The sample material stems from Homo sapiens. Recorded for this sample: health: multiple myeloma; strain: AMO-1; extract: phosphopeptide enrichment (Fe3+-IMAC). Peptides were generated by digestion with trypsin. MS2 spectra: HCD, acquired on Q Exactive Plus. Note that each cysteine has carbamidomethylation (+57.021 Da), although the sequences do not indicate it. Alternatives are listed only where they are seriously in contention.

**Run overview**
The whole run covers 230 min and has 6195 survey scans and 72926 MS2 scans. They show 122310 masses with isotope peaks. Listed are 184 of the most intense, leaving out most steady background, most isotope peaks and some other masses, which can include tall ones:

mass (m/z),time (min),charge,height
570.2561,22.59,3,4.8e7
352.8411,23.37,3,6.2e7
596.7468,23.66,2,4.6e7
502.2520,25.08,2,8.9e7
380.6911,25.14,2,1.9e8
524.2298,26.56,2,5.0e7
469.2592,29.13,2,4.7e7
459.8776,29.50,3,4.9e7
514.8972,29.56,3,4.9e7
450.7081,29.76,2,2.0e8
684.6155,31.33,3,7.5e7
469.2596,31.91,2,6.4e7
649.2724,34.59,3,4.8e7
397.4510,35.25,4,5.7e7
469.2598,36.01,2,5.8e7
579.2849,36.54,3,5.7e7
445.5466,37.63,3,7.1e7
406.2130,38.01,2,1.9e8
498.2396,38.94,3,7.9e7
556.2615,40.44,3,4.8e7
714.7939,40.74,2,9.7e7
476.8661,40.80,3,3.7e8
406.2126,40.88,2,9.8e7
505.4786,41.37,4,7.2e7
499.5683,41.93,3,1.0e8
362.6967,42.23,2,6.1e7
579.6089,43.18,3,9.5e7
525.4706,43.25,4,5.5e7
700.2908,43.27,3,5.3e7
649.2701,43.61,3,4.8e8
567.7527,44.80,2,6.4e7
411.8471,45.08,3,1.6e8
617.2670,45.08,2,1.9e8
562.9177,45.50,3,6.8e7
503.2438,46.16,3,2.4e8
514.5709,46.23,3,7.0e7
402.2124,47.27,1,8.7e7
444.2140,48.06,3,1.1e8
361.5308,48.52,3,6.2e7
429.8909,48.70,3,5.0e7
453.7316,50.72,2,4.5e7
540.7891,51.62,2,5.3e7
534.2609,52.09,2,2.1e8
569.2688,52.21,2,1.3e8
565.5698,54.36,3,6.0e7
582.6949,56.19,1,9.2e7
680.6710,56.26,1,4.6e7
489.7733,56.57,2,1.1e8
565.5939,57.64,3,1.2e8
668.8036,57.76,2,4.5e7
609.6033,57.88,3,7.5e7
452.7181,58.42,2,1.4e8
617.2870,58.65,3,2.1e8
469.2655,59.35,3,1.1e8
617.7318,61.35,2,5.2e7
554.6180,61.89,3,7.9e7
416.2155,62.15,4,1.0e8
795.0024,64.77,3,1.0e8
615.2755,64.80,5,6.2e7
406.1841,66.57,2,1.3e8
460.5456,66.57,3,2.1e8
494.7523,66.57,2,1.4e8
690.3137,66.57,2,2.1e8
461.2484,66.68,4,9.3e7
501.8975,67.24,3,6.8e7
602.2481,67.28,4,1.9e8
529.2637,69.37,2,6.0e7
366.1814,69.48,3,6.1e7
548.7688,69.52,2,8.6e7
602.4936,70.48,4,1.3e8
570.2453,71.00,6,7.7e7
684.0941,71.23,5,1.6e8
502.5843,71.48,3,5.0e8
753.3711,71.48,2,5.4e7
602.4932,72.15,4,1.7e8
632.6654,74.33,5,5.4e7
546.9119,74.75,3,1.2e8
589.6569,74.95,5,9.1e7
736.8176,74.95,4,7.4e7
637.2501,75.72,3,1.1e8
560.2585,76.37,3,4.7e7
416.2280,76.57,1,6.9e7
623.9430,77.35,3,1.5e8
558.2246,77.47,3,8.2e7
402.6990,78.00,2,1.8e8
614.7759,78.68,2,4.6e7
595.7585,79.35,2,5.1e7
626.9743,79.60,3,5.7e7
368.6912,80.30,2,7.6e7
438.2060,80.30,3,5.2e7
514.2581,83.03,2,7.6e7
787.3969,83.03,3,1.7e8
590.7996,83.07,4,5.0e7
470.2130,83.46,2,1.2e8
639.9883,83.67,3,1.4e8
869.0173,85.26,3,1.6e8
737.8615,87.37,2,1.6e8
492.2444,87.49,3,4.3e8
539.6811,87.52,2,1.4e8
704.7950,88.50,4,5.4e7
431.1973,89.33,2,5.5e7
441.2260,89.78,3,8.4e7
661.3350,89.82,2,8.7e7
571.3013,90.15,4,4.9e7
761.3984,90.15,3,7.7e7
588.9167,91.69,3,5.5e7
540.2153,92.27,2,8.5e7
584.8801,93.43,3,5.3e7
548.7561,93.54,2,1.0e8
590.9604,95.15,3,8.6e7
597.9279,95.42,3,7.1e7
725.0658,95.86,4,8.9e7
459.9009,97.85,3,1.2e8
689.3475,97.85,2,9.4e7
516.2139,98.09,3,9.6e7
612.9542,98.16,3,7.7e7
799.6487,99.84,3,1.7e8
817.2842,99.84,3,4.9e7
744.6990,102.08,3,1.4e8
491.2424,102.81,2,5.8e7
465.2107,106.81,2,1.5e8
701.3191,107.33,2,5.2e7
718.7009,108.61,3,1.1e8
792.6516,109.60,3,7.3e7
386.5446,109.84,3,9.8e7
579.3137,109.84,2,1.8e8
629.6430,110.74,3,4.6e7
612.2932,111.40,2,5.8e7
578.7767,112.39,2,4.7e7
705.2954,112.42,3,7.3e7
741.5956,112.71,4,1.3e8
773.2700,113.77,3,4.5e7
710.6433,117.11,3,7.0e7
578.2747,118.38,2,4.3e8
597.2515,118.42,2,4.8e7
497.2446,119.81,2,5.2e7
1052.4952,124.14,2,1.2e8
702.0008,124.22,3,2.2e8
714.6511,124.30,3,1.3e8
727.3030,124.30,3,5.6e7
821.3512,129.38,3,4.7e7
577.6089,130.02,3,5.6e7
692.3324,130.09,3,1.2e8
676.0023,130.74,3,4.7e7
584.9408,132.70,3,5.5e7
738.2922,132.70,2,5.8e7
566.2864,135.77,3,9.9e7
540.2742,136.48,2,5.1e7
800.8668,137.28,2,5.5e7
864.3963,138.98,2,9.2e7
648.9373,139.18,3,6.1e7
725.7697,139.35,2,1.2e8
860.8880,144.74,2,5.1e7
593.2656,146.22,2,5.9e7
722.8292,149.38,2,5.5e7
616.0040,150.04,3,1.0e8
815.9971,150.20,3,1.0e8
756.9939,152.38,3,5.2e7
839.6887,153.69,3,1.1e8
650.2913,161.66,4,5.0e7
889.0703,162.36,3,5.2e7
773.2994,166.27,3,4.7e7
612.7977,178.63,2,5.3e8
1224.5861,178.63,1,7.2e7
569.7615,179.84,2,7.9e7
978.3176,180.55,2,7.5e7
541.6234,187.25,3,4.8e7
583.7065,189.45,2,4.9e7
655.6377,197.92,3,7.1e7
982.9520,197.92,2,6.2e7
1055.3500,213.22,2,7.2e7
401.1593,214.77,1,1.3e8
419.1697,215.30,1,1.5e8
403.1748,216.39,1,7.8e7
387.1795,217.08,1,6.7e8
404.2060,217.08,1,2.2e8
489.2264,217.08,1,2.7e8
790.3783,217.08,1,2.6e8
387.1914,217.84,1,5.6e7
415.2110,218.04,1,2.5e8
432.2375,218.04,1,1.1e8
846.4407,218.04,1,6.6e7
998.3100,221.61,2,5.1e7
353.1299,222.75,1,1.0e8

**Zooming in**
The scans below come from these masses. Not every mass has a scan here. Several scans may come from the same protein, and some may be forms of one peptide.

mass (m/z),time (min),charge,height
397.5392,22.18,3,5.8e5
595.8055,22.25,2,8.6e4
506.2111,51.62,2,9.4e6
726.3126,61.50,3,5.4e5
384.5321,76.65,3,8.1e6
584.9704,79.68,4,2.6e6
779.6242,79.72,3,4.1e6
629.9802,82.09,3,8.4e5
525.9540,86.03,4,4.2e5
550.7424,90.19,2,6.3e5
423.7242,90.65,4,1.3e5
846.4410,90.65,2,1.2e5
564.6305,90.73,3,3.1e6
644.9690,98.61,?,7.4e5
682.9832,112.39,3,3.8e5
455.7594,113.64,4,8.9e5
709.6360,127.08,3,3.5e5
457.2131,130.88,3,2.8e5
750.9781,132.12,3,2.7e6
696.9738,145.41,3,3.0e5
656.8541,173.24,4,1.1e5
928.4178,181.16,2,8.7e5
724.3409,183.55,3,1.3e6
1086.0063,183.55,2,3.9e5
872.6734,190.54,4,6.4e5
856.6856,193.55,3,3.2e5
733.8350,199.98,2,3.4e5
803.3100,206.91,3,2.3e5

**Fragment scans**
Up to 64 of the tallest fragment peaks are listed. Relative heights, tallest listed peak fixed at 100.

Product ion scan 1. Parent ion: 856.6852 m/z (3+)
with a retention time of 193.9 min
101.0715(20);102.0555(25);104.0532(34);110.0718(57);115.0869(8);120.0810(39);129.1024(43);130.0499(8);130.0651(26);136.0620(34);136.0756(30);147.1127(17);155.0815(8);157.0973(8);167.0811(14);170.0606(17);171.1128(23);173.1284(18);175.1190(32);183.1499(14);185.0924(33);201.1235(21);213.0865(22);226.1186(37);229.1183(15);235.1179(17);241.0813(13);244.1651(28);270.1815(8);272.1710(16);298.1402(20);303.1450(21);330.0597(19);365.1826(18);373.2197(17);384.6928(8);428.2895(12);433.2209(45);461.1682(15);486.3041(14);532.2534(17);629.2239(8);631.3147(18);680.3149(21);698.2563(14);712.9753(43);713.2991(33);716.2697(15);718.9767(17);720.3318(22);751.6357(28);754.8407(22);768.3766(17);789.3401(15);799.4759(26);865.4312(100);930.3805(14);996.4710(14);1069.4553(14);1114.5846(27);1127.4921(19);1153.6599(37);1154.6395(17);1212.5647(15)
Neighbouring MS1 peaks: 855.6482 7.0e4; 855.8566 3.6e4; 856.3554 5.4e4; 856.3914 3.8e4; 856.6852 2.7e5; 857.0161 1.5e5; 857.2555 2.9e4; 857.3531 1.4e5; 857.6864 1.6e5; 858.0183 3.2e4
Matched peaks: 101.0715 imm Q | 104.0532 imm M | 110.0718 imm H | 120.0810 imm F | 173.1284 a2 | 201.1235 b2 | 298.1402 b3-H2O | 303.1450 y2 | 384.6928 y6++ | 433.2209 y7++ | 532.2534 y4 | 631.3147 y5 | 720.3318 y12++ | 751.6357 y19+++ | 754.8407 y13-H3PO4++ | 768.3766 y6 | 865.4312 y7 | 930.3805 y16-H3PO4++ | 996.4710 y8
First choice: LSDPPTS[Phospho]PSS[Phospho]PSQMMPHVQTHF 0.85; else LSDPPTSPS[Phospho]S[Phospho]PSQMMPHVQTHF 0.10
Too few site-determining ions to place the modification firmly.
Source protein: Myotubularin (MTM1, Q13496)

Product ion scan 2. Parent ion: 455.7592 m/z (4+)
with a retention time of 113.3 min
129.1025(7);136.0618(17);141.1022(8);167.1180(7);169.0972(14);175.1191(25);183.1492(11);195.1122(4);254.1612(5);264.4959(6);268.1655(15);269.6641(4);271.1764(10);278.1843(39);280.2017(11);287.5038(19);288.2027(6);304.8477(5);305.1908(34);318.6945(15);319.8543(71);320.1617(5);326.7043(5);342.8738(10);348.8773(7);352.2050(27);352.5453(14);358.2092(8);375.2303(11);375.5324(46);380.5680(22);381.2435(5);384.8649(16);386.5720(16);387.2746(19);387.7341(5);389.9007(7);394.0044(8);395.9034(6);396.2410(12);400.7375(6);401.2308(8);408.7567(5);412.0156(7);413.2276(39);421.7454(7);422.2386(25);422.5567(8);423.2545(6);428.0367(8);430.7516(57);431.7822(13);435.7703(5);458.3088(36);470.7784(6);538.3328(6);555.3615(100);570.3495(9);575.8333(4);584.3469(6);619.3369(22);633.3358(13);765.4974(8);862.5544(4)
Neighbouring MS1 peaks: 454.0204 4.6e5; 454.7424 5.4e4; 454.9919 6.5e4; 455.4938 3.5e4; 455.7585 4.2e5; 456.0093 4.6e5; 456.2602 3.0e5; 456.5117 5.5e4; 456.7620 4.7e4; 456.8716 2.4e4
Matched peaks: 141.1022 PA-CO internal | 167.1180 PP-CO internal | 169.0972 PA internal | 175.1191 y1 | 195.1122 PP internal | 254.1612 b2 | 264.4959 b6+++ | 268.1655 PAV internal | 269.6641 b4++ | 271.1764 y2-NH3 | 278.1843 y5++ | 288.2027 y2 | 320.1617 b7+++ | 384.8649 b9+++ | 387.2746 y3 | 396.2410 b6++ | 422.5567 b10+++ | 430.7516 b7-H3PO4++ | 431.7822 y8++ | 458.3088 y4 | 538.3328 y5-NH3 | 555.3615 y5 | 584.3469 b10-H3PO4++ | 633.3358 b10++ | 765.4974 y7 | 862.5544 y8
First choice: RPQRPRS[Phospho]PPLPAVIR 0.99
Source protein: ATPase MORC2 (MORC2, Q9Y6X9)

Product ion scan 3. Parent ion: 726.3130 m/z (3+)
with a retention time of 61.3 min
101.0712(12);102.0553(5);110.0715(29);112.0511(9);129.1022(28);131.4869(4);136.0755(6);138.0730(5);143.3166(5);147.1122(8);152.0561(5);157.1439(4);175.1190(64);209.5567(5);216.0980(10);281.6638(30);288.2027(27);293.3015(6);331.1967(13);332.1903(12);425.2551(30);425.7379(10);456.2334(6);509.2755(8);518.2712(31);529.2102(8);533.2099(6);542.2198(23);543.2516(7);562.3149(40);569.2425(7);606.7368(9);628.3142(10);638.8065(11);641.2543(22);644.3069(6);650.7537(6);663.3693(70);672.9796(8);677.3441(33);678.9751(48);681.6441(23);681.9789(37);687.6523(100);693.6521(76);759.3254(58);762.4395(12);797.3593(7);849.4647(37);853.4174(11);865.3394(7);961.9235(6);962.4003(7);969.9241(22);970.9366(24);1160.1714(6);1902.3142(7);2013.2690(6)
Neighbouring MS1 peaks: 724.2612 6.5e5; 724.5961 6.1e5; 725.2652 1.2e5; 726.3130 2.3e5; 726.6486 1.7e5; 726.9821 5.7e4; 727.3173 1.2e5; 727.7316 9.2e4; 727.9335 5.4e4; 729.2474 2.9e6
Matched peaks: 101.0712 imm Q | 102.0553 imm E | 110.0715 imm H | 175.1190 y1 | 281.6638 y4++ | 288.2027 y2 | 332.1903 y5++ | 425.2551 y3 | 518.2712 y9++ | 543.2516 b4 | 562.3149 y4 | 644.3069 b5 | 663.3693 y5 | 693.6521 prec-H3PO4+++ | 759.3254 b6 | 762.4395 y6 | 849.4647 y7 | 961.9235 y17-H3PO4++
First choice: REEQTDTS[Phospho]DGESVTHHIR 0.60; else REEQTDT[Phospho]SDGESVTHHIR 0.35
Too few site-determining ions to place the modification firmly.
Source protein: Guanine nucleotide-binding protein-like 1 (GNL1, P36915)

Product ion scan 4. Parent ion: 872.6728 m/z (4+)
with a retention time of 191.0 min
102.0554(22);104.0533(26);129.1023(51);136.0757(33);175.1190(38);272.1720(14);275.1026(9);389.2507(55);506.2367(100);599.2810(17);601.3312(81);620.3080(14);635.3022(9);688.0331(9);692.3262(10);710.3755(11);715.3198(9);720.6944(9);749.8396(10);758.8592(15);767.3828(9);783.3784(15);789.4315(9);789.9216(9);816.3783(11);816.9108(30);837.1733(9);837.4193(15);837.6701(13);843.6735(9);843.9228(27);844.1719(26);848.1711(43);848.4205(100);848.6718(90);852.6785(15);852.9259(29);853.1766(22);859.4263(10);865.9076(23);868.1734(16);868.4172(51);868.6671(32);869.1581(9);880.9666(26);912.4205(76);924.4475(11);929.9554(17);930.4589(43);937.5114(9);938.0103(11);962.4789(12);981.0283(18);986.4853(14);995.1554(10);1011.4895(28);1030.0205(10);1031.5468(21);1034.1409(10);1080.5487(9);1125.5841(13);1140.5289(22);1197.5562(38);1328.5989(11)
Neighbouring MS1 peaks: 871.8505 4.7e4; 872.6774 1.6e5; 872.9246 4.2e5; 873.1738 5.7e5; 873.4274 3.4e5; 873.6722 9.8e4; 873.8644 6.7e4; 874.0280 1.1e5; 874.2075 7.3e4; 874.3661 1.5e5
Matched peaks: 102.0554 a1 | 104.0533 imm M | 136.0757 imm Y | 175.1190 y1 | 275.1026 b2-H2O | 389.2507 y3 | 506.2367 b4 | 599.2810 b11++ | 601.3312 y5 | 620.3080 y15+++ | 635.3022 PPPDVE internal | 715.3198 b13++ | 720.6944 y18+++ | 749.8396 b14-H2O++ | 758.8592 y12++ | 767.3828 b21+++ | 783.3784 y20+++ | 816.3783 y13++ | 816.9108 y14-H3PO4++ | 848.1711 prec-H3PO4++++ | 848.4205 prec-H3PO4++++ isotope | 848.6718 prec-H3PO4++++ 2nd isotope | 859.4263 y22+++ | 865.9076 y14++ | 868.1734 prec-H2O++++ | 868.4172 prec-NH3++++ | 868.6671 prec-NH3++++ isotope | 880.9666 y15-H3PO4++ | 912.4205 b8 | 929.9554 y15++ | 937.5114 y16-H3PO4++ | 938.0103 y16-H3PO4++ isotope | 962.4789 y25+++ | 981.0283 y17-H3PO4++ | 986.4853 b18++ | 1011.4895 b9 | 1030.0205 y17++ | 1031.5468 y18-H3PO4++ | 1080.5487 y18++ | 1125.5841 y20-H3PO4++ | 1140.5289 b10 | 1197.5562 b11 | 1328.5989 b12
First choice: [Acetyl]-SYGRPPPDVEGMTSLKVDNLTYRTS[Phospho]PDTLR 0.80; else [Acetyl]-SYGRPPPDVEGMTSLKVDNLTYRT[Phospho]SPDTLR 0.10; else [Acetyl]-SYGRPPPDVEGMTSLKVDNLT[Phospho]YRTSPDTLR 0.10
Too few site-determining ions to place the modification firmly.
Source protein: Serine/arginine-rich splicing factor 2 (SRSF2, Q01130)

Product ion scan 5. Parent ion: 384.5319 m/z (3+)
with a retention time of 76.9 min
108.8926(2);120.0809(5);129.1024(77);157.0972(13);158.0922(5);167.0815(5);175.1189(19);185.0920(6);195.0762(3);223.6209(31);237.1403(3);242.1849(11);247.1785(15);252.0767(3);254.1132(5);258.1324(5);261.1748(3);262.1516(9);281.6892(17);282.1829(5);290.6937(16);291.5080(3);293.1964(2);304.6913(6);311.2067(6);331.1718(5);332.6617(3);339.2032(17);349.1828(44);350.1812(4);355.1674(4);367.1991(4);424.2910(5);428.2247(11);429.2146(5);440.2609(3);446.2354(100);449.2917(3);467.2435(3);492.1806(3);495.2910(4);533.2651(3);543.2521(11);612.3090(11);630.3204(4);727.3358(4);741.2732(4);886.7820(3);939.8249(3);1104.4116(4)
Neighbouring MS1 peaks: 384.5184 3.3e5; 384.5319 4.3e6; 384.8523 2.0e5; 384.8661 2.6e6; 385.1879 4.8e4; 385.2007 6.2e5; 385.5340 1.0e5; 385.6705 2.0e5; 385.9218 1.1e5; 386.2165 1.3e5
Matched peaks: 157.0972 PS-CO internal | 158.0922 y1-NH3 | 167.0815 PS-H2O internal | 175.1189 y1 | 185.0920 PS internal | 223.6209 y4++ | 242.1849 b2 | 258.1324 y5-H2O++ | 261.1748 b5-H3PO4++ | 262.1516 y2 | 304.6913 b6-H3PO4++ | 331.1718 y3-H2O | 349.1828 y3 | 424.2910 b4-H3PO4 | 428.2247 y4-H2O | 446.2354 y4 | 533.2651 y5 | 612.3090 y6-H2O | 630.3204 y6
First choice: LKLS[Phospho]PSPSSR 0.98
Source protein: Lamin-B1 (LMNB1, P20700) (or a close relative)

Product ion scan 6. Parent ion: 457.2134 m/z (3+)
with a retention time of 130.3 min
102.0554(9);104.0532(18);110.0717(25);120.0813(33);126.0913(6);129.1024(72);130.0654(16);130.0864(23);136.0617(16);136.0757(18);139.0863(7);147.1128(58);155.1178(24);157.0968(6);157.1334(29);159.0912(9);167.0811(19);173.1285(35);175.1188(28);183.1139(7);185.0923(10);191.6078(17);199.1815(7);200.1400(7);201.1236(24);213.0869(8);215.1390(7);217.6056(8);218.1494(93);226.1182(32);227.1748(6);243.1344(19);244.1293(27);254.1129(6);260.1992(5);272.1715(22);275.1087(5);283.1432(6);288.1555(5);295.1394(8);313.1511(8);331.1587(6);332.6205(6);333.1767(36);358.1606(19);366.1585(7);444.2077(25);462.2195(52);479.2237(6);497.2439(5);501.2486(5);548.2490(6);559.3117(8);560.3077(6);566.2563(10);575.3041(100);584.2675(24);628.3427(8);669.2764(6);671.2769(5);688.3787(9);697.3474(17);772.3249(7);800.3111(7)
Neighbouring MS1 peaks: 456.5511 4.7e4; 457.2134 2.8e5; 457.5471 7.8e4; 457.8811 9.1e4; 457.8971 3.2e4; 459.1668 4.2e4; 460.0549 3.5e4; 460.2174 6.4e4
Matched peaks: 102.0554 imm E | 129.1024 y1-H2O | 130.0864 y1-NH3 | 147.1128 y1 | 157.0968 SP-CO internal | 167.0811 SP-H2O internal | 185.0923 SP internal | 199.1815 LL-CO internal | 200.1400 y2-H2O | 201.1236 y2-NH3 | 215.1390 LE-CO internal | 218.1494 y2 | 226.1182 b2-H2O | 227.1748 LL internal | 243.1344 LE internal | 244.1293 b2 | 288.1555 y5++ | 313.1511 b3-H2O | 331.1587 b3 | 332.6205 b6-H2O++ | 333.1767 y3 | 358.1606 LED internal | 444.2077 y4-H2O | 462.2195 y4 | 575.3041 y5 | 584.2675 b6-H3PO4 | 697.3474 b7-H3PO4
First choice: DKSPS[Phospho]SLLEDAK 0.50; else DKS[Phospho]PSSLLEDAK 0.30; else DKSPSS[Phospho]LLEDAK 0.20
Too few site-determining ions to place the modification firmly.
Source protein: Tyrosine-protein kinase ABL2 (ABL2, P42684)

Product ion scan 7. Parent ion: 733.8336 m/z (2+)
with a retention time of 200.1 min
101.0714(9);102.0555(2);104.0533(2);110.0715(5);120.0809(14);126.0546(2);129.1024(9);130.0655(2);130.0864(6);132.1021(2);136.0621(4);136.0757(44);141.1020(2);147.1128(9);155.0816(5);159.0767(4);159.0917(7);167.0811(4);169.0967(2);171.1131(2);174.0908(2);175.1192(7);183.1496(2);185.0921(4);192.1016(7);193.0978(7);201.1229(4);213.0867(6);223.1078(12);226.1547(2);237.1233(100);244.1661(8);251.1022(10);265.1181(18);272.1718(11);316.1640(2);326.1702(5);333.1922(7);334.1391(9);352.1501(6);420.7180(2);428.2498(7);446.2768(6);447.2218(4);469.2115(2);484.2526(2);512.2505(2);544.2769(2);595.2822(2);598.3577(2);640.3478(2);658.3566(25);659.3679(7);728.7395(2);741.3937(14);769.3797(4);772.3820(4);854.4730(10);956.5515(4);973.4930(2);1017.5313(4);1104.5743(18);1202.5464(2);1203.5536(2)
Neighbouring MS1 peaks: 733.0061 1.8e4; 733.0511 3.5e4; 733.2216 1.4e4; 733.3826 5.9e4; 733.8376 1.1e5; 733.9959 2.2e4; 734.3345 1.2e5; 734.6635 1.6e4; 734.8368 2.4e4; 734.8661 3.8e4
Matched peaks: 129.1024 y1-H2O | 130.0864 y1-NH3 | 136.0757 imm Y | 147.1128 y1 | 159.0917 imm W | 185.0921 PD-CO internal | 213.0867 PD internal | 223.1078 YS-CO internal | 237.1233 a2 | 251.1022 YS internal | 265.1181 b2 | 316.1640 y2-NH3 | 326.1702 PDL internal | 333.1922 y2 | 334.1391 b3-H2O | 352.1501 b3 | 446.2768 y3 | 512.2505 PDLW internal | 544.2769 y4-NH3 | 640.3478 y5-H2O | 658.3566 y5 | 741.3937 y6-H3PO4 | 854.4730 y7-H3PO4 | 1017.5313 y8-H3PO4 | 1104.5743 y9-H3PO4 | 1202.5464 y9 | 1203.5536 y9 isotope
First choice: TYSYLT[Phospho]PDLWK 0.99
Source protein: Small ribosomal subunit protein uS5 (RPS2, P15880)

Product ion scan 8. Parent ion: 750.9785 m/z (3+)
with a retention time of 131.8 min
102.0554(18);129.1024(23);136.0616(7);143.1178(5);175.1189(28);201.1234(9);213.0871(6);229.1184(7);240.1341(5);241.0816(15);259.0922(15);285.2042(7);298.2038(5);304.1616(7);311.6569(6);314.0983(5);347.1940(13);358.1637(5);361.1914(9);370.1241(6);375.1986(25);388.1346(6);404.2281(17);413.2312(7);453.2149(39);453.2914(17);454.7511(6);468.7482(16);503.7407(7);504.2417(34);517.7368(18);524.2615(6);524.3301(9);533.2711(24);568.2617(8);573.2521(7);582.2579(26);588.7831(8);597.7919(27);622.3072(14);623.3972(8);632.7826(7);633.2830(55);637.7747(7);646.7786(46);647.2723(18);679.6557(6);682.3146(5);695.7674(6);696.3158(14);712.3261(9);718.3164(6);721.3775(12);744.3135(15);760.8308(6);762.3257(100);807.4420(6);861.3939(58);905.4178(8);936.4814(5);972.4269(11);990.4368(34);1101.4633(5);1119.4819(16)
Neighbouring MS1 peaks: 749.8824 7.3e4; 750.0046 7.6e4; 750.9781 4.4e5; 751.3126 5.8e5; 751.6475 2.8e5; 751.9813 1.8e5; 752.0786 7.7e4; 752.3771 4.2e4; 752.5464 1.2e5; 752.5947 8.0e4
Matched peaks: 102.0554 imm E | 175.1189 y1 | 201.1234 EV-CO internal | 229.1184 EV internal | 241.0816 EE-H2O internal | 259.0922 EE internal | 285.2042 b2 | 304.1616 y2 | 311.6569 b5++ | 358.1637 EEV internal | 361.1914 b6++ | 370.1241 EEE-H2O internal | 375.1986 y3 | 388.1346 EEE internal | 453.2149 b8-H3PO4++ | 453.2914 b4-H3PO4 | 504.2417 y4 | 517.7368 b9-H3PO4++ | 524.3301 b5-H3PO4 | 582.2579 b10-H3PO4++ | 622.3072 b5 | 623.3972 b6-H3PO4 | 633.2830 y5 | 646.7786 b11-H3PO4++ | 695.7674 b11++ | 696.3158 b12-H3PO4++ | 718.3164 prec-H3PO4+++ | 721.3775 b6 | 744.3135 y6-H2O | 760.8308 b13-H3PO4++ | 762.3257 y6 | 861.3939 y7 | 905.4178 b8-H3PO4 | 972.4269 y8-H2O | 990.4368 y8 | 1101.4633 y9-H2O | 1119.4819 y9
First choice: KRS[Phospho]VAVS[Phospho]DEEEVEEEAER 0.99
Source protein: ATPase MORC2 (MORC2, Q9Y6X9)

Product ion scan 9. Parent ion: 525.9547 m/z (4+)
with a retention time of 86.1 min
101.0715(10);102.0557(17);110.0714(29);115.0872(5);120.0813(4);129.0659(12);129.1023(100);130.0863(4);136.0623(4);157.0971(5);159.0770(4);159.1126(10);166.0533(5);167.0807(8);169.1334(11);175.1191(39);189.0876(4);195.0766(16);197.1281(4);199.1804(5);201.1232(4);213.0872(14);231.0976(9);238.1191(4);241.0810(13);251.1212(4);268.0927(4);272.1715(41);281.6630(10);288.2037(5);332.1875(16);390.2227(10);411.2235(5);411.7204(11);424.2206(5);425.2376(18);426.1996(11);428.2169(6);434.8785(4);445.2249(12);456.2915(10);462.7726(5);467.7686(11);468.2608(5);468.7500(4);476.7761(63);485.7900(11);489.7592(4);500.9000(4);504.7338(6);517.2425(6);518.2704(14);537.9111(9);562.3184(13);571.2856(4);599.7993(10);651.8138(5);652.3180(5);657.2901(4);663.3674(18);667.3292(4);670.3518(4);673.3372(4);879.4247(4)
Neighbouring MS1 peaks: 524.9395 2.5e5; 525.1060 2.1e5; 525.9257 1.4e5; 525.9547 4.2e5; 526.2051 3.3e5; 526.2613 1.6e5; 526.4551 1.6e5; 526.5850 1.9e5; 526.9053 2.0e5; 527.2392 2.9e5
Matched peaks: 101.0715 imm Q | 102.0557 a1 | 110.0714 imm H | 175.1191 y1 | 231.0976 a2 | 241.0810 b2-H2O | 281.6630 y4++ | 288.2037 y2 | 332.1875 y5++ | 425.2376 y7++ | 489.7592 y8++ | 518.2704 y9++ | 562.3184 y4 | 663.3674 y5
First choice: EEQT[Phospho]DTS[Phospho]DGESVTHHIR 0.40; else EEQT[Phospho]DT[Phospho]SDGESVTHHIR 0.30; else EEQTDT[Phospho]S[Phospho]DGESVTHHIR 0.20
Too few site-determining ions to place the modification firmly.
Source protein: Guanine nucleotide-binding protein-like 1 (GNL1, P36915)

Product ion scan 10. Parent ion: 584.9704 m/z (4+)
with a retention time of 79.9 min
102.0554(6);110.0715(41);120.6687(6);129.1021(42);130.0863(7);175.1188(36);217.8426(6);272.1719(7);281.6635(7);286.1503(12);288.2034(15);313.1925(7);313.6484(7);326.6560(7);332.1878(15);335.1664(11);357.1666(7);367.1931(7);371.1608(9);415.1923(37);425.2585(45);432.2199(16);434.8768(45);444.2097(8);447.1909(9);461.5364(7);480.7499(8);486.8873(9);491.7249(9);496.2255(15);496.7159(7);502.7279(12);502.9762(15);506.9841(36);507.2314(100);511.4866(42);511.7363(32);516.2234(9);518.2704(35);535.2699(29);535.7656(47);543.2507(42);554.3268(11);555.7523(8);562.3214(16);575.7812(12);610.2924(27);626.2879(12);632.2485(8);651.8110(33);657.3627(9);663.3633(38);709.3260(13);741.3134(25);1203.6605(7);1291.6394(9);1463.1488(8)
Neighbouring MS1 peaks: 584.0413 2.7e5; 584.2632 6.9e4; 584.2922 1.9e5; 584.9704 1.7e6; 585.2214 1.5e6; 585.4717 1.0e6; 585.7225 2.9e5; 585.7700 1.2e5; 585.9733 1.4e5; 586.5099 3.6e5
Matched peaks: 102.0554 imm E | 110.0715 imm H | 175.1188 y1 | 281.6635 y4++ | 286.1503 b2 | 288.2034 y2 | 313.6484 b5-H3PO4++ | 332.1878 y5++ | 371.1608 b6-H3PO4++ | 415.1923 b3 | 425.2585 y3 | 480.7499 y8-H2O++ | 518.2704 y9++ | 543.2507 b4 | 562.3214 y4 | 575.7812 y10++ | 610.2924 y11-H3PO4++ | 626.2879 b5-H3PO4 | 663.3633 y5 | 741.3134 b6-H3PO4
First choice: REEQT[Phospho]DT[Phospho]S[Phospho]DGESVTHHIR 0.98
Source protein: Guanine nucleotide-binding protein-like 1 (GNL1, P36915)

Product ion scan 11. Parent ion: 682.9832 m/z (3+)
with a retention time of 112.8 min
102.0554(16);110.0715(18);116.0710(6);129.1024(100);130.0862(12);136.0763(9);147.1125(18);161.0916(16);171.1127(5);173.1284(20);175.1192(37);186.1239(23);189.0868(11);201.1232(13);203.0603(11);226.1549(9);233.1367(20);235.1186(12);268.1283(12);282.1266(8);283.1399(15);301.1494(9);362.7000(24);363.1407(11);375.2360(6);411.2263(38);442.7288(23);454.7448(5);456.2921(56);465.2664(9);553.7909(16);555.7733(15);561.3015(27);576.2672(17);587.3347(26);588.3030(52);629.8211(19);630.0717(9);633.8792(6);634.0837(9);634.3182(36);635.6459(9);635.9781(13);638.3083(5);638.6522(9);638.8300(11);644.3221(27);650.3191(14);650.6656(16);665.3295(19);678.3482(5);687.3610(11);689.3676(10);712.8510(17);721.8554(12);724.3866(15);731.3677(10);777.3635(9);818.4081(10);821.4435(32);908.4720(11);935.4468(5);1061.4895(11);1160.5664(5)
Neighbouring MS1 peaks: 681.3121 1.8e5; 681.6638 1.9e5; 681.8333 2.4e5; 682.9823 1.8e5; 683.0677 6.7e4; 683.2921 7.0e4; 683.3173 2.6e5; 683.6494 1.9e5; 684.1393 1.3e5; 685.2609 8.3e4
Matched peaks: 110.0715 imm H | 161.0916 a2 | 175.1192 y1 | 189.0868 b2 | 301.1494 DGK internal | 362.7000 y6++ | 411.2263 y7++ | 454.7448 y8++ | 456.2921 y4 | 553.7909 y10++ | 576.2672 b6 | 587.3347 y5 | 588.3030 y11-H3PO4++ | 638.8300 y12-H3PO4++ | 650.3191 prec-H3PO4+++ | 687.3610 y13-H3PO4++ | 724.3866 y6 | 821.4435 y7 | 908.4720 y8
First choice: TSDGKSPTS[Phospho]PTSPHMPALR 0.95
Source protein: Transcription factor SOX-5 (SOX5, P35711)

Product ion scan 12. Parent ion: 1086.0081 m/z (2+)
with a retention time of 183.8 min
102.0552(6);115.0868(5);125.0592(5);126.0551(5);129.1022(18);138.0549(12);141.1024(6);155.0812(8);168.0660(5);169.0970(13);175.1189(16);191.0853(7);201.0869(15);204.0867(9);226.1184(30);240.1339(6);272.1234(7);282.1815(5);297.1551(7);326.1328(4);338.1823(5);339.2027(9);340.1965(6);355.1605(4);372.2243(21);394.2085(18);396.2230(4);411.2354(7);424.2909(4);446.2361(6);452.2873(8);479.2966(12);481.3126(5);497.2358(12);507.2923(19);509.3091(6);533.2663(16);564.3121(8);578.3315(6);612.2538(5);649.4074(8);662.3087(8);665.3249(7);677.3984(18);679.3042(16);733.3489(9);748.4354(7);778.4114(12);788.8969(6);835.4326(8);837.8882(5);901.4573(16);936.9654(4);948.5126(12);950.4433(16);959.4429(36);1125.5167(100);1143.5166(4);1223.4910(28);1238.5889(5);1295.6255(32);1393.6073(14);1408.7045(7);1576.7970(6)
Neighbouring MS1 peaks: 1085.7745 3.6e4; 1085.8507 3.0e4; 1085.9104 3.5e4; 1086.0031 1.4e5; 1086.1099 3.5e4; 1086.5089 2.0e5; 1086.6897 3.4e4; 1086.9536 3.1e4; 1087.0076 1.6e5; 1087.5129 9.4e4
Matched peaks: 102.0552 imm E | 141.1024 AP-CO internal | 155.0812 GP internal | 169.0970 AP internal | 175.1189 y1 | 201.0869 b2 | 226.1184 PAG internal | 240.1339 APA internal | 272.1234 b3 | 282.1815 PAL internal | 297.1551 APAG internal | 339.2027 GPAL internal | 394.2085 PAGPA internal | 446.2361 y4 | 452.2873 PALGL internal | 497.2358 b6 | 507.2923 PAGPAL internal | 533.2663 y5 | 612.2538 y11++ | 662.3087 y6 | 665.3249 b8 | 733.3489 y7 | 778.4114 b9 | 788.8969 y16-H3PO4++ | 835.4326 b10 | 837.8882 y16++ | 901.4573 y19-H3PO4++ | 936.9654 y20-H3PO4++ | 948.5126 b11 | 950.4433 y19++ | 959.4429 y9 | 1125.5167 y11-H3PO4 | 1223.4910 y11 | 1238.5889 y12-H3PO4 | 1295.6255 y13-H3PO4 | 1393.6073 y13 | 1408.7045 y14-H3PO4 | 1576.7970 y16-H3PO4
First choice: AEAPAGPALGLPS[Phospho]PEAESGVDR 0.99
Source protein: Nuclear cap-binding protein subunit 3 (NCBP3, Q53F19)

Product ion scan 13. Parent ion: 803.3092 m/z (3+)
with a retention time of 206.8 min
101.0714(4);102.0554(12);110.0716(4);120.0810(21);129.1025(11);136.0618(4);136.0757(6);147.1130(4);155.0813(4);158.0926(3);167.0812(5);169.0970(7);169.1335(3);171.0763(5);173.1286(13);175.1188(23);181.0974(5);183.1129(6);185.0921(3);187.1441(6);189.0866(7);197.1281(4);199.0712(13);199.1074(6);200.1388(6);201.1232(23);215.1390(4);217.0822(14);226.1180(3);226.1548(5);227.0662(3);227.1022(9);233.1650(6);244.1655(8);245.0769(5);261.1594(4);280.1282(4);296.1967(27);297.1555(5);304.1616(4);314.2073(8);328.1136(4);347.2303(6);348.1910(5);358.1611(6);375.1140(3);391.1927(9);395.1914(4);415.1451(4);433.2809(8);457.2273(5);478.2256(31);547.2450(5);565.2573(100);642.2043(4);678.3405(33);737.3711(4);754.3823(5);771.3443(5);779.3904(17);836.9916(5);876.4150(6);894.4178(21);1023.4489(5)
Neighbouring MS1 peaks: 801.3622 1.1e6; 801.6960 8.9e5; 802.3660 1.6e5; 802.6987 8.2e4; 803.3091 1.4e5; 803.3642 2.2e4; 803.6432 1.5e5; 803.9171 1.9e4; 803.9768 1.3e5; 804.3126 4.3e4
Matched peaks: 102.0554 imm E | 120.0810 imm F | 158.0926 y1-NH3 | 173.1286 a2 | 175.1188 y1 | 183.1129 b2-H2O | 187.1441 TL-CO internal | 189.0866 ES-CO internal | 197.1281 TL-H2O internal | 199.0712 ES-H2O internal | 201.1232 b2 | 215.1390 TL internal | 217.0822 ES internal | 227.0662 ED-H2O internal | 233.1650 LF-CO internal | 245.0769 ED internal | 261.1594 LF internal | 296.1967 b3-H2O | 304.1616 y2 | 314.2073 b3 | 348.1910 SLF internal | 375.1140 SDGD internal | 391.1927 y3 | 478.2256 y4 | 547.2450 y5-H2O | 565.2573 y5 | 678.3405 y6 | 779.3904 y7 | 894.4178 y8 | 1023.4489 y9
First choice: LSLFSDGDS[Phospho]S[Phospho]ESEDTLSSSER 0.25; else LSLFSDGDSS[Phospho]ES[Phospho]EDTLSSSER 0.20; else LSLFSDGDS[Phospho]SES[Phospho]EDTLSSSER 0.20; else LSLFS[Phospho]DGDSS[Phospho]ESEDTLSSSER 0.15
Too few site-determining ions to place the modification firmly.
Source protein: Serine/threonine-protein kinase VRK3 (VRK3, Q8IV63), if the peptide is right

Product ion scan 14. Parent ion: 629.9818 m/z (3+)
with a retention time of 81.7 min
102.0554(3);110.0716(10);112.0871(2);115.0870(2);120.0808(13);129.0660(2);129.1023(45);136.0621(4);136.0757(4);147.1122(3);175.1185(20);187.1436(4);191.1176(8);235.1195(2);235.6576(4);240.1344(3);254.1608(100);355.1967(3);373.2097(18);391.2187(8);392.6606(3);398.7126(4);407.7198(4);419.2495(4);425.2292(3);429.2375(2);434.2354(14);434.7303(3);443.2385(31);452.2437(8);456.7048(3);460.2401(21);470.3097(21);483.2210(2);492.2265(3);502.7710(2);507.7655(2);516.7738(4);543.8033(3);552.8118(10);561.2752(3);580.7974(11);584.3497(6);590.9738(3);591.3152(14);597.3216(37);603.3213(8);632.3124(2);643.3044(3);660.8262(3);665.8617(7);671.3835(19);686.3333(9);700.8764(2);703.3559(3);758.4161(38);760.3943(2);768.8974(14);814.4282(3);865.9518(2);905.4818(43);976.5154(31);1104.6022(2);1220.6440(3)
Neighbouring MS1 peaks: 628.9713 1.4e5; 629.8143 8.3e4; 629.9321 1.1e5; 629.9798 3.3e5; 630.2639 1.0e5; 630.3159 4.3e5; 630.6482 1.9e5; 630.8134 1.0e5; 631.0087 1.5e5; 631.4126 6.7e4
Matched peaks: 102.0554 imm E | 110.0716 imm H | 112.0871 imm R-NH3 | 120.0808 imm F | 175.1185 y1 | 235.1195 PH internal | 235.6576 y4++ | 254.1608 b2 | 355.1967 PEK internal | 373.2097 b3-H2O | 391.2187 b3 | 392.6606 b6++ | 407.7198 b7-H3PO4++ | 443.2385 b8-H3PO4++ | 456.7048 b7++ | 460.2401 b4-H3PO4 | 470.3097 y4 | 483.2210 b8-H2O++ | 492.2265 b8++ | 516.7738 b9-H3PO4++ | 543.8033 y10-H2O++ | 552.8118 y10++ | 584.3497 y5 | 597.3216 prec-H3PO4+++ | 660.8262 b12-H3PO4++ | 665.8617 y12++ | 671.3835 y6 | 686.3333 b6-H3PO4 | 758.4161 y7 | 768.8974 y14-H3PO4++ | 814.4282 b7-H3PO4 | 905.4818 y8 | 976.5154 y9
First choice: RPHS[Phospho]PEKAFSSNPVVR 0.99
Source protein: Nuclear cap-binding protein subunit 3 (NCBP3, Q53F19)

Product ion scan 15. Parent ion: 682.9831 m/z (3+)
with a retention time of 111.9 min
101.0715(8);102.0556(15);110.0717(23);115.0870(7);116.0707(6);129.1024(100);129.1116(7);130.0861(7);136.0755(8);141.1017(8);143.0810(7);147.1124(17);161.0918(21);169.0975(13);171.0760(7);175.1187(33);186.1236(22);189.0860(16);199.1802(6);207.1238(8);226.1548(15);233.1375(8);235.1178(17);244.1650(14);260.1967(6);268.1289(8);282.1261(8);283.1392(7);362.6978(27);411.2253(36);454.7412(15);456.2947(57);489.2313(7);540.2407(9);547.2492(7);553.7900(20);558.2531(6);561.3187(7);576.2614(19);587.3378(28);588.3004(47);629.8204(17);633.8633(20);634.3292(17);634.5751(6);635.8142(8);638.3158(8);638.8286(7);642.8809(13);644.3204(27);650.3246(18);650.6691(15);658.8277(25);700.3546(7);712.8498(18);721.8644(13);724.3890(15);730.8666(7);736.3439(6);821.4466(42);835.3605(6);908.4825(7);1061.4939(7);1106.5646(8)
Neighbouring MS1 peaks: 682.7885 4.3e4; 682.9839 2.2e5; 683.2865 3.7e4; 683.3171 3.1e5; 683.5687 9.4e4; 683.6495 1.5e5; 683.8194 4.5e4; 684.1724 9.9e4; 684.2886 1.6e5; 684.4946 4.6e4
The same precursor as scan 11. Recurring here: scan 11's y5, y6, y6++, y7, y7++, y8, y8++ and y10++.
Matched peaks: 110.0717 imm H | 129.1116 imm R | 141.1017 PA-CO internal | 161.0918 a2 | 169.0975 PA internal | 171.0760 b2-H2O | 175.1187 y1 | 186.1236 GK internal | 189.0860 b2 | 207.1238 PH-CO internal | 235.1178 PH internal | 362.6978 y6++ | 411.2253 y7++ | 454.7412 y8++ | 456.2947 y4 | 489.2313 b5 | 553.7900 y10++ | 558.2531 b6-H2O | 576.2614 b6 | 587.3378 y5 | 588.3004 y11-H3PO4++ | 638.8286 y12-H3PO4++ | 650.3246 prec-H3PO4+++ | 724.3890 y6 | 730.8666 y14-H3PO4++ | 736.3439 y13++ | 821.4466 y7 | 908.4825 y8 | 1106.5646 y10
First choice: TSDGKSPTS[Phospho]PTSPHMPALR 0.95
Source protein: Transcription factor SOX-5 (SOX5, P35711)

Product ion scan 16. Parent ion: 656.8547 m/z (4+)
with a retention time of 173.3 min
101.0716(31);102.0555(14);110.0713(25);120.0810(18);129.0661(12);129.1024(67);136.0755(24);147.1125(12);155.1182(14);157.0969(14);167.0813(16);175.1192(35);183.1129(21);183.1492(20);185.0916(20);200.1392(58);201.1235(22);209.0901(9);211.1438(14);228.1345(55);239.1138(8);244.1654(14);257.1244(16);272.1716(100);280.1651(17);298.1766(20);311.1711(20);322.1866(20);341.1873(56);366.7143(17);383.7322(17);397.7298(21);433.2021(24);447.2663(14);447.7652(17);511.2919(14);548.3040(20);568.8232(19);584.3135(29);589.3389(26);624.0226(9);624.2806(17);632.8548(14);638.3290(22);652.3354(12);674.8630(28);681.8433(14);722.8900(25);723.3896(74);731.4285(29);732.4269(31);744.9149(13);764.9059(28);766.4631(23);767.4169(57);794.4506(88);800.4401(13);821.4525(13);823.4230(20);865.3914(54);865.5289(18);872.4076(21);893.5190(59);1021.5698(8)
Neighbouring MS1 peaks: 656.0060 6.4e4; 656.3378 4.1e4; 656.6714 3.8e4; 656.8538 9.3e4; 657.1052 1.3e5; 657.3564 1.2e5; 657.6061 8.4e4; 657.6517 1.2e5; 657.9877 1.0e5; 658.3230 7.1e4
Matched peaks: 101.0716 imm Q | 175.1192 y1 | 272.1716 y2 | 280.1651 LSP-H2O internal | 298.1766 LSP internal | 341.1873 b7++ | 397.7298 b8++ | 433.2021 y7++ | 447.2663 b9++ | 511.2919 b10++ | 584.3135 b6 | 589.3389 y11-H3PO4++ | 632.8548 y12-H3PO4++ | 638.3290 y11++ | 681.8433 y12++ | 767.4169 b15++ | 794.4506 b8 | 865.3914 y7 | 865.5289 a9 | 893.5190 b9 | 1021.5698 b10
First choice: TASRPAPLVQQLSPSLLPNSKS[Phospho]PR 0.70; else TASRPAPLVQQLSPSLLPNS[Phospho]KSPR 0.20
Too few site-determining ions to place the modification firmly.
Source protein: ATPase MORC2 (MORC2, Q9Y6X9)

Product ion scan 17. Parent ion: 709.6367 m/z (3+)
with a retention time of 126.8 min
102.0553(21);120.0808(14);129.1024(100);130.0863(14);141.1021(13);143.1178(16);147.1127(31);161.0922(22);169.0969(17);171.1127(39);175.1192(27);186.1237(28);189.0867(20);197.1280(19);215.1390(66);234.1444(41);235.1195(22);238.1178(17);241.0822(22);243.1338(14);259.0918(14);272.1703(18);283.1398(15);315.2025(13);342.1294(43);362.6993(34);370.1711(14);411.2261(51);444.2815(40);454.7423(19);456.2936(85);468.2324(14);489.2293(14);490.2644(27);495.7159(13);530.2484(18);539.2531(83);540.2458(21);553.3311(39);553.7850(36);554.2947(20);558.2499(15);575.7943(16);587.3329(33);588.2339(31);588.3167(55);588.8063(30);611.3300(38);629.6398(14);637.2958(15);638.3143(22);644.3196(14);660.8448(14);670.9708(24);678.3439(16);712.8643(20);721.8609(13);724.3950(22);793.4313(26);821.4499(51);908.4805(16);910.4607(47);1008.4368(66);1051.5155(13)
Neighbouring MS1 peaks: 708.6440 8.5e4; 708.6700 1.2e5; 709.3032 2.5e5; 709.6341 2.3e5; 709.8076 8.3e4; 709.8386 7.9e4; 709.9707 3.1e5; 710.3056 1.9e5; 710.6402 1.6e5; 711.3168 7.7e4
Relative to scan 11, this peptide measures about 79.96 Da heavier. The peaks in common include that scan's y5, y6, y6++, y7, y7++, y8, y8++ and y10++.
Matched peaks: 161.0922 a2 | 175.1192 y1 | 189.0867 b2 | 362.6993 y6++ | 411.2261 y7++ | 454.7423 y8++ | 456.2936 y4 | 489.2293 b5 | 553.7850 y10++ | 558.2499 b6-H3PO4 | 587.3329 y5 | 637.2958 y11++ | 724.3950 y6 | 821.4499 y7 | 908.4805 y8
First choice: TSDGKS[Phospho]PTS[Phospho]PTSPHMPALR 0.85
Source protein: Transcription factor SOX-5 (SOX5, P35711)

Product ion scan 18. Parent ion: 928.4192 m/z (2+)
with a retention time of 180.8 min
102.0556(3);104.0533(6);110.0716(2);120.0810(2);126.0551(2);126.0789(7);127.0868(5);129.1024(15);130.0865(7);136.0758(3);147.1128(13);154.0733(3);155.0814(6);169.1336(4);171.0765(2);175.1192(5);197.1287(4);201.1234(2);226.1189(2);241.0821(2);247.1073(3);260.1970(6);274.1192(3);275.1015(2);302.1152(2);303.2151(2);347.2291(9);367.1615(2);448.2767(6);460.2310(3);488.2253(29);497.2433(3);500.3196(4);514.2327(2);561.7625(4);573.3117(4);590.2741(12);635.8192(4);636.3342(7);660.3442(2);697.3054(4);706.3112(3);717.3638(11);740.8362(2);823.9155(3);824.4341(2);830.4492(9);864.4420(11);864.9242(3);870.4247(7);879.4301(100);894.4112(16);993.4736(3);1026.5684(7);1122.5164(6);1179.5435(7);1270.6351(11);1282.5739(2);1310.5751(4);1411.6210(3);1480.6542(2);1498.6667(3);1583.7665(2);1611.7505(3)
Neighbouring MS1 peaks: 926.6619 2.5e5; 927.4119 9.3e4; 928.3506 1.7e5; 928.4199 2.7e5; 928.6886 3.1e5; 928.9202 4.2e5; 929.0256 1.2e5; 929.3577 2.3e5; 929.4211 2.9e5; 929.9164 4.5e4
Matched peaks: 102.0556 imm E | 104.0533 imm M | 129.1024 y1-H2O | 130.0865 y1-NH3 | 136.0758 imm Y | 147.1128 y1 | 201.1234 SL internal | 260.1970 y2 | 275.1015 b2-H3PO4 | 347.2291 y3 | 448.2767 y4 | 488.2253 b4-H3PO4 | 497.2433 b9-H3PO4++ | 561.7625 b10-H3PO4++ | 590.2741 b11-H3PO4++ | 635.8192 y12++ | 636.3342 y6 | 823.9155 y15++ | 864.4420 y8 | 879.4301 prec-H3PO4++ | 894.4112 b8-H3PO4 | 993.4736 b9-H3PO4 | 1122.5164 b10-H3PO4 | 1179.5435 b11-H3PO4 | 1270.6351 y12 | 1310.5751 b12-H3PO4 | 1411.6210 b13-H3PO4 | 1498.6667 b14-H3PO4 | 1611.7505 b15-H3PO4
First choice: [Acetyl]-S[Phospho]YGRPPPDVEGMTSLK 0.99
Source protein: Serine/arginine-rich splicing factor 2 (SRSF2, Q01130)

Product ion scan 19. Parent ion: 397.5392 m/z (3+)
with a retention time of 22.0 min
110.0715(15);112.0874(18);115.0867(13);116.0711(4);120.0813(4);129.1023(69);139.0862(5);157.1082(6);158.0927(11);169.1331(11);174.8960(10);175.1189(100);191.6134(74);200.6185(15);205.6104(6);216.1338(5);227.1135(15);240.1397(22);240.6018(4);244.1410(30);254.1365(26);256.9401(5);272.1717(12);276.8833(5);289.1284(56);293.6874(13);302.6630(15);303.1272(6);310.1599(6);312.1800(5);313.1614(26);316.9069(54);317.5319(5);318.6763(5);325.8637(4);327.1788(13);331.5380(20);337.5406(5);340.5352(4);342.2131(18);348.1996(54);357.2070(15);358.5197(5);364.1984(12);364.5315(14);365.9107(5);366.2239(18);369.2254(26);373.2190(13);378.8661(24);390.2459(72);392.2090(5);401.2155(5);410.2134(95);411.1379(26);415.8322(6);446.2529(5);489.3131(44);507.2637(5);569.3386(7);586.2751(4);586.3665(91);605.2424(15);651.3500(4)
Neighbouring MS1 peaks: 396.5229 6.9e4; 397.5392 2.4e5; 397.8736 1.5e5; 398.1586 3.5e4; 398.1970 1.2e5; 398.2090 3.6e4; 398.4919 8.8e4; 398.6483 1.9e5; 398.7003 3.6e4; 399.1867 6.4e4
Matched peaks: 112.0874 imm R-NH3 | 157.1082 y1-H2O | 158.0927 y1-NH3 | 175.1189 y1 | 205.6104 b4-H3PO4++ | 216.1338 SK internal | 227.1135 b2-NH3 | 244.1410 b2 | 254.1365 b5-H3PO4++ | 293.6874 y5++ | 302.6630 b6-H3PO4++ | 303.1272 b5++ | 313.1614 b3-H3PO4 | 342.2131 y6++ | 373.2190 y3-NH3 | 390.2459 y3 | 410.2134 b4-H3PO4 | 411.1379 b3 | 489.3131 y4 | 507.2637 b5-H3PO4 | 569.3386 y5-NH3 | 586.3665 y5 | 605.2424 b5
First choice: SRS[Phospho]PPPVSKR 0.99
Source protein: Serine/arginine-rich splicing factor 2 (SRSF2, Q01130)

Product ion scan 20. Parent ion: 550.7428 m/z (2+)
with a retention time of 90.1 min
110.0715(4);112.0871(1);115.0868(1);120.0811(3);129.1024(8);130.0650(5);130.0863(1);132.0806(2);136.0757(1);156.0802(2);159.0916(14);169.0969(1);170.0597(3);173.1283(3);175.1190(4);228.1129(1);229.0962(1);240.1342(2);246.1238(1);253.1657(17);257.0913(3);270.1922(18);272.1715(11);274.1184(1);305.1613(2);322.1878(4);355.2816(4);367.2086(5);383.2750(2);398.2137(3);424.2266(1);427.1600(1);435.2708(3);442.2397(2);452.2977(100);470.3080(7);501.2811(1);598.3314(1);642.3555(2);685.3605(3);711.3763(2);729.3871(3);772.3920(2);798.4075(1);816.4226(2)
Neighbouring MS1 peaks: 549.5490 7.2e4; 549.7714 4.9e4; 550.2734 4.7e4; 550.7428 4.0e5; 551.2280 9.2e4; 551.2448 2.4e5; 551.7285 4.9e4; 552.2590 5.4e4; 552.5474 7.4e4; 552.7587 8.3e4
Matched peaks: 112.0871 imm R-NH3 | 159.0916 imm W | 175.1190 y1 | 246.1238 a2 | 272.1715 y2 | 274.1184 b2 | 442.2397 y4-H3PO4 | 642.3555 y6-H3PO4 | 729.3871 y7-H3PO4 | 816.4226 y8-H3PO4
First choice: WSSTVTS[Phospho]PR 0.60; else WSSTVT[Phospho]SPR 0.15; else WSST[Phospho]VTSPR 0.10; else WSS[Phospho]TVTSPR 0.05
Too few site-determining ions to place the modification firmly.
Source protein: Serine/threonine-protein kinase VRK3 (VRK3, Q8IV63)

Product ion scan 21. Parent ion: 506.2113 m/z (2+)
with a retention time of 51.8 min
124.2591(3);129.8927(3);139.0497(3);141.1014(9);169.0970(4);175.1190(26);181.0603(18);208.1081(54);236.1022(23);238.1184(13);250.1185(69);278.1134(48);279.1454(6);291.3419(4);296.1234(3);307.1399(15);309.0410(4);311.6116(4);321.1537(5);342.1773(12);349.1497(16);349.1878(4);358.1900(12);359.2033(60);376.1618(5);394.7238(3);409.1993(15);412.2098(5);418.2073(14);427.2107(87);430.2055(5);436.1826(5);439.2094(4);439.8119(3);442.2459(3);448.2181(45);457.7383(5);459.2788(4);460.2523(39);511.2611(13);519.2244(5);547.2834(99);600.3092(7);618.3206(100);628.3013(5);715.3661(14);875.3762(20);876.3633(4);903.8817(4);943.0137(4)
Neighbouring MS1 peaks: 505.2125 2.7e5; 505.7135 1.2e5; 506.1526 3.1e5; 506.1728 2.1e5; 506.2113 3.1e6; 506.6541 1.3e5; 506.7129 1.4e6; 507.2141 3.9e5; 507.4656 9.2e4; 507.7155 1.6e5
Matched peaks: 141.1014 PA-CO internal | 169.0970 PA internal | 175.1190 y1 | 296.1234 b3-H3PO4 | 342.1773 y3-NH3 | 349.1878 y7-H2O++ | 358.1900 y7++ | 359.2033 y3 | 460.2523 y4 | 547.2834 y5 | 600.3092 y6-H2O | 618.3206 y6 | 715.3661 y7
First choice: [Acetyl]-SS[Phospho]PASTPSR 0.80; else [Acetyl]-S[Phospho]SPASTPSR 0.15
Too few site-determining ions to place the modification firmly.
Source protein: DNA replication licensing factor MCM4 (MCM4, P33991)

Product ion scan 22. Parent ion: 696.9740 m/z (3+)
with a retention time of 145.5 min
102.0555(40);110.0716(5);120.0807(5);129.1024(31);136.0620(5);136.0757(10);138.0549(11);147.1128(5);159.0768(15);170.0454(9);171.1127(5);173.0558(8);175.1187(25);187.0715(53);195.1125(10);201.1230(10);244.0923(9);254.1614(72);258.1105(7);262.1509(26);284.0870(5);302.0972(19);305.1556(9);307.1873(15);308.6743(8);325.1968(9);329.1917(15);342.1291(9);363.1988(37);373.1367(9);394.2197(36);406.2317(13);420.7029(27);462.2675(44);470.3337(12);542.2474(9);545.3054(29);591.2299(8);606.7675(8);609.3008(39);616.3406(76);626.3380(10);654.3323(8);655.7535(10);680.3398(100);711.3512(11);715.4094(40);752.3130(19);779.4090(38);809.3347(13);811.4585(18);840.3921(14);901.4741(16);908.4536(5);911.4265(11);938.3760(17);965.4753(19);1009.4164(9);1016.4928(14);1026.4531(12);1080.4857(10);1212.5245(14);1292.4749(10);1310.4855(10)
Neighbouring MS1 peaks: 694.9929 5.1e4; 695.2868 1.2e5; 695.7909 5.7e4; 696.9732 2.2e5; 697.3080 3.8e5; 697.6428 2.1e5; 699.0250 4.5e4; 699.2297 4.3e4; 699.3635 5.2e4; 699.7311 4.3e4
Matched peaks: 102.0555 imm E | 136.0757 imm Y | 159.0768 GE-CO internal | 171.1127 VA internal | 173.0558 DG internal | 175.1187 y1 | 187.0715 GE internal | 201.1230 VT internal | 244.0923 ADG internal | 254.1614 b2 | 258.1105 GEA internal | 262.1509 y2 | 284.0870 DGE-H2O internal | 302.0972 DGE internal | 305.1556 y5++ | 307.1873 b3-H2O | 325.1968 b3 | 363.1988 y3 | 373.1367 GEAD internal | 394.2197 b4-H3PO4 | 420.7029 b8-H3PO4++ | 462.2675 y4 | 542.2474 b11-H3PO4++ | 545.3054 y5-CH4SO | 591.2299 b11++ | 606.7675 b12-H3PO4++ | 609.3008 y5 | 616.3406 y6-CH4SO | 654.3323 b6-H3PO4 | 655.7535 b12++ | 680.3398 y6 | 711.3512 b7-H3PO4 | 715.4094 y7-CH4SO | 752.3130 b6 | 779.4090 y7 | 809.3347 b7 | 840.3921 b8-H3PO4 | 901.4741 y9-CH4SO | 908.4536 y8 | 911.4265 b9-H3PO4 | 938.3760 b8 | 965.4753 y9 | 1009.4164 b9 | 1026.4531 b10-H3PO4 | 1080.4857 y10 | 1212.5245 b12-H3PO4
First choice: RPAS[Phospho]PYGEADGEVAM[Oxidation]VTSR 0.99
Source protein: Transcription factor SOX-5 (SOX5, P35711)

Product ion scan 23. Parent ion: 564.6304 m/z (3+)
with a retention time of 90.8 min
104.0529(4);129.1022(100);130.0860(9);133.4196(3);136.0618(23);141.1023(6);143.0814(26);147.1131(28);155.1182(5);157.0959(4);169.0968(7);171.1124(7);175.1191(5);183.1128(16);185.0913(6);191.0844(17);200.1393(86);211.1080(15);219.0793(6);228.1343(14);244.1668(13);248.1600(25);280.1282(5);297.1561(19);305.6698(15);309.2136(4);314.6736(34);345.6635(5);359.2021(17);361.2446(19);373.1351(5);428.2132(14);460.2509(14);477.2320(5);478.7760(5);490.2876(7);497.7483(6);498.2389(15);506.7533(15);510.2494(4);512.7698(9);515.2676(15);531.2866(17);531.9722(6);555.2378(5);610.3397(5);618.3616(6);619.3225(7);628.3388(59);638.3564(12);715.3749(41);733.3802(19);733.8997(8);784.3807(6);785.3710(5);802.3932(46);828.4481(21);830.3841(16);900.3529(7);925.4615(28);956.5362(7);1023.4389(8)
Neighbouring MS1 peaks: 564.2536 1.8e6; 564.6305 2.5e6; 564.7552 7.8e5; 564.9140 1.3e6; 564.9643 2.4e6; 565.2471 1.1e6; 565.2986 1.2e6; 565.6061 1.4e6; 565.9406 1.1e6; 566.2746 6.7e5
Matched peaks: 175.1191 y1 | 305.6698 y6-H2O++ | 314.6736 y6++ | 359.2021 y3 | 428.2132 b4-H3PO4 | 460.2509 y4 | 478.7760 y9++ | 531.2866 y5 | 531.9722 prec-H3PO4+++ | 610.3397 y6-H2O | 618.3616 b12-H3PO4++ | 628.3388 y6 | 638.3564 b6-H3PO4 | 715.3749 y7 | 828.4481 y8 | 956.5362 y9
First choice: KTES[Phospho]PIKLSPATPSR 0.95; else KT[Phospho]ESPIKLSPATPSR 0.05
Too few site-determining ions to place the modification firmly.
Source protein: ATPase MORC2 (MORC2, Q9Y6X9)

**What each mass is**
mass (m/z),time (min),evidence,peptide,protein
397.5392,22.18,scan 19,SRS[Phospho]PPPVSKR,SRSF2
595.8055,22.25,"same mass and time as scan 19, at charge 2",SRS[Phospho]PPPVSKR,SRSF2
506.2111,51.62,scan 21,[Acetyl]-SS[Phospho]PASTPSR (site uncertain),MCM4
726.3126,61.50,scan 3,REEQTDTS[Phospho]DGESVTHHIR (site uncertain),GNL1
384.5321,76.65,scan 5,LKLS[Phospho]PSPSSR,LMNB1 (or a close relative)
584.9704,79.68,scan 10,REEQT[Phospho]DT[Phospho]S[Phospho]DGESVTHHIR,GNL1
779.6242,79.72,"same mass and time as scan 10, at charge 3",REEQT[Phospho]DT[Phospho]S[Phospho]DGESVTHHIR,GNL1
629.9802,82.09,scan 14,RPHS[Phospho]PEKAFSSNPVVR,NCBP3
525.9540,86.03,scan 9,EEQT[Phospho]DTS[Phospho]DGESVTHHIR (site uncertain),GNL1
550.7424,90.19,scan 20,WSSTVTS[Phospho]PR (site uncertain),VRK3
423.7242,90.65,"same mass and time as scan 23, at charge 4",KTES[Phospho]PIKLSPATPSR (site uncertain),MORC2
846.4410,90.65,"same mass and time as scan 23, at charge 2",KTES[Phospho]PIKLSPATPSR (site uncertain),MORC2
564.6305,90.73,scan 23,KTES[Phospho]PIKLSPATPSR (site uncertain),MORC2
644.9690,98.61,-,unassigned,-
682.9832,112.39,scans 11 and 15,TSDGKSPTS[Phospho]PTSPHMPALR,SOX5
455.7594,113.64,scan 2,RPQRPRS[Phospho]PPLPAVIR,MORC2
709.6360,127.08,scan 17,TSDGKS[Phospho]PTS[Phospho]PTSPHMPALR,SOX5
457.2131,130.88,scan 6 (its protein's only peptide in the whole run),DKSPS[Phospho]SLLEDAK (site uncertain),ABL2 (rests on one peptide)
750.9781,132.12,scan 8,KRS[Phospho]VAVS[Phospho]DEEEVEEEAER,MORC2
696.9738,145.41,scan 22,RPAS[Phospho]PYGEADGEVAM[Oxidation]VTSR,SOX5
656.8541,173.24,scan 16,TASRPAPLVQQLSPSLLPNSKS[Phospho]PR (site uncertain),MORC2
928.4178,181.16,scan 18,[Acetyl]-S[Phospho]YGRPPPDVEGMTSLK,SRSF2
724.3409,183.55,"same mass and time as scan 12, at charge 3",AEAPAGPALGLPS[Phospho]PEAESGVDR,NCBP3
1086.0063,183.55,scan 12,AEAPAGPALGLPS[Phospho]PEAESGVDR,NCBP3
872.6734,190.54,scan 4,[Acetyl]-SYGRPPPDVEGMTSLKVDNLTYRTS[Phospho]PDTLR (site uncertain),SRSF2
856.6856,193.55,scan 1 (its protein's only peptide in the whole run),LSDPPTS[Phospho]PSS[Phospho]PSQMMPHVQTHF (site uncertain),MTM1 (rests on one peptide)
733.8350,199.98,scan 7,TYSYLT[Phospho]PDLWK,RPS2
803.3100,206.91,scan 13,LSLFSDGDS[Phospho]S[Phospho]ESEDTLSSSER (only a guess),"VRK3, if the peptide is right"

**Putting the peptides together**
- Scans 2, 8, 16 and 23: 4 peptides of ATPase MORC2 (MORC2, Q9Y6X9). These scans cover residues 609-623, 684-707 and 722-754 of its 1032 residues.
- Scans 3, 9 and 10: 2 peptides of Guanine nucleotide-binding protein-like 1 (GNL1, P36915). These scans cover residues 44-61 of its 607 residues.
- Scans 4, 18 and 19: 3 peptides of Serine/arginine-rich splicing factor 2 (SRSF2, Q01130). These scans cover residues 2-31 and 189-198 of its 221 residues.
- Scans 11, 15, 17 and 22: 2 peptides of Transcription factor SOX-5 (SOX5, P35711). These scans cover residues 18-36 and 403-421 of its 763 residues.
- Scans 12 and 14: 2 peptides of Nuclear cap-binding protein subunit 3 (NCBP3, Q53F19). These scans cover residues 13-34 and 497-512 of its 620 residues.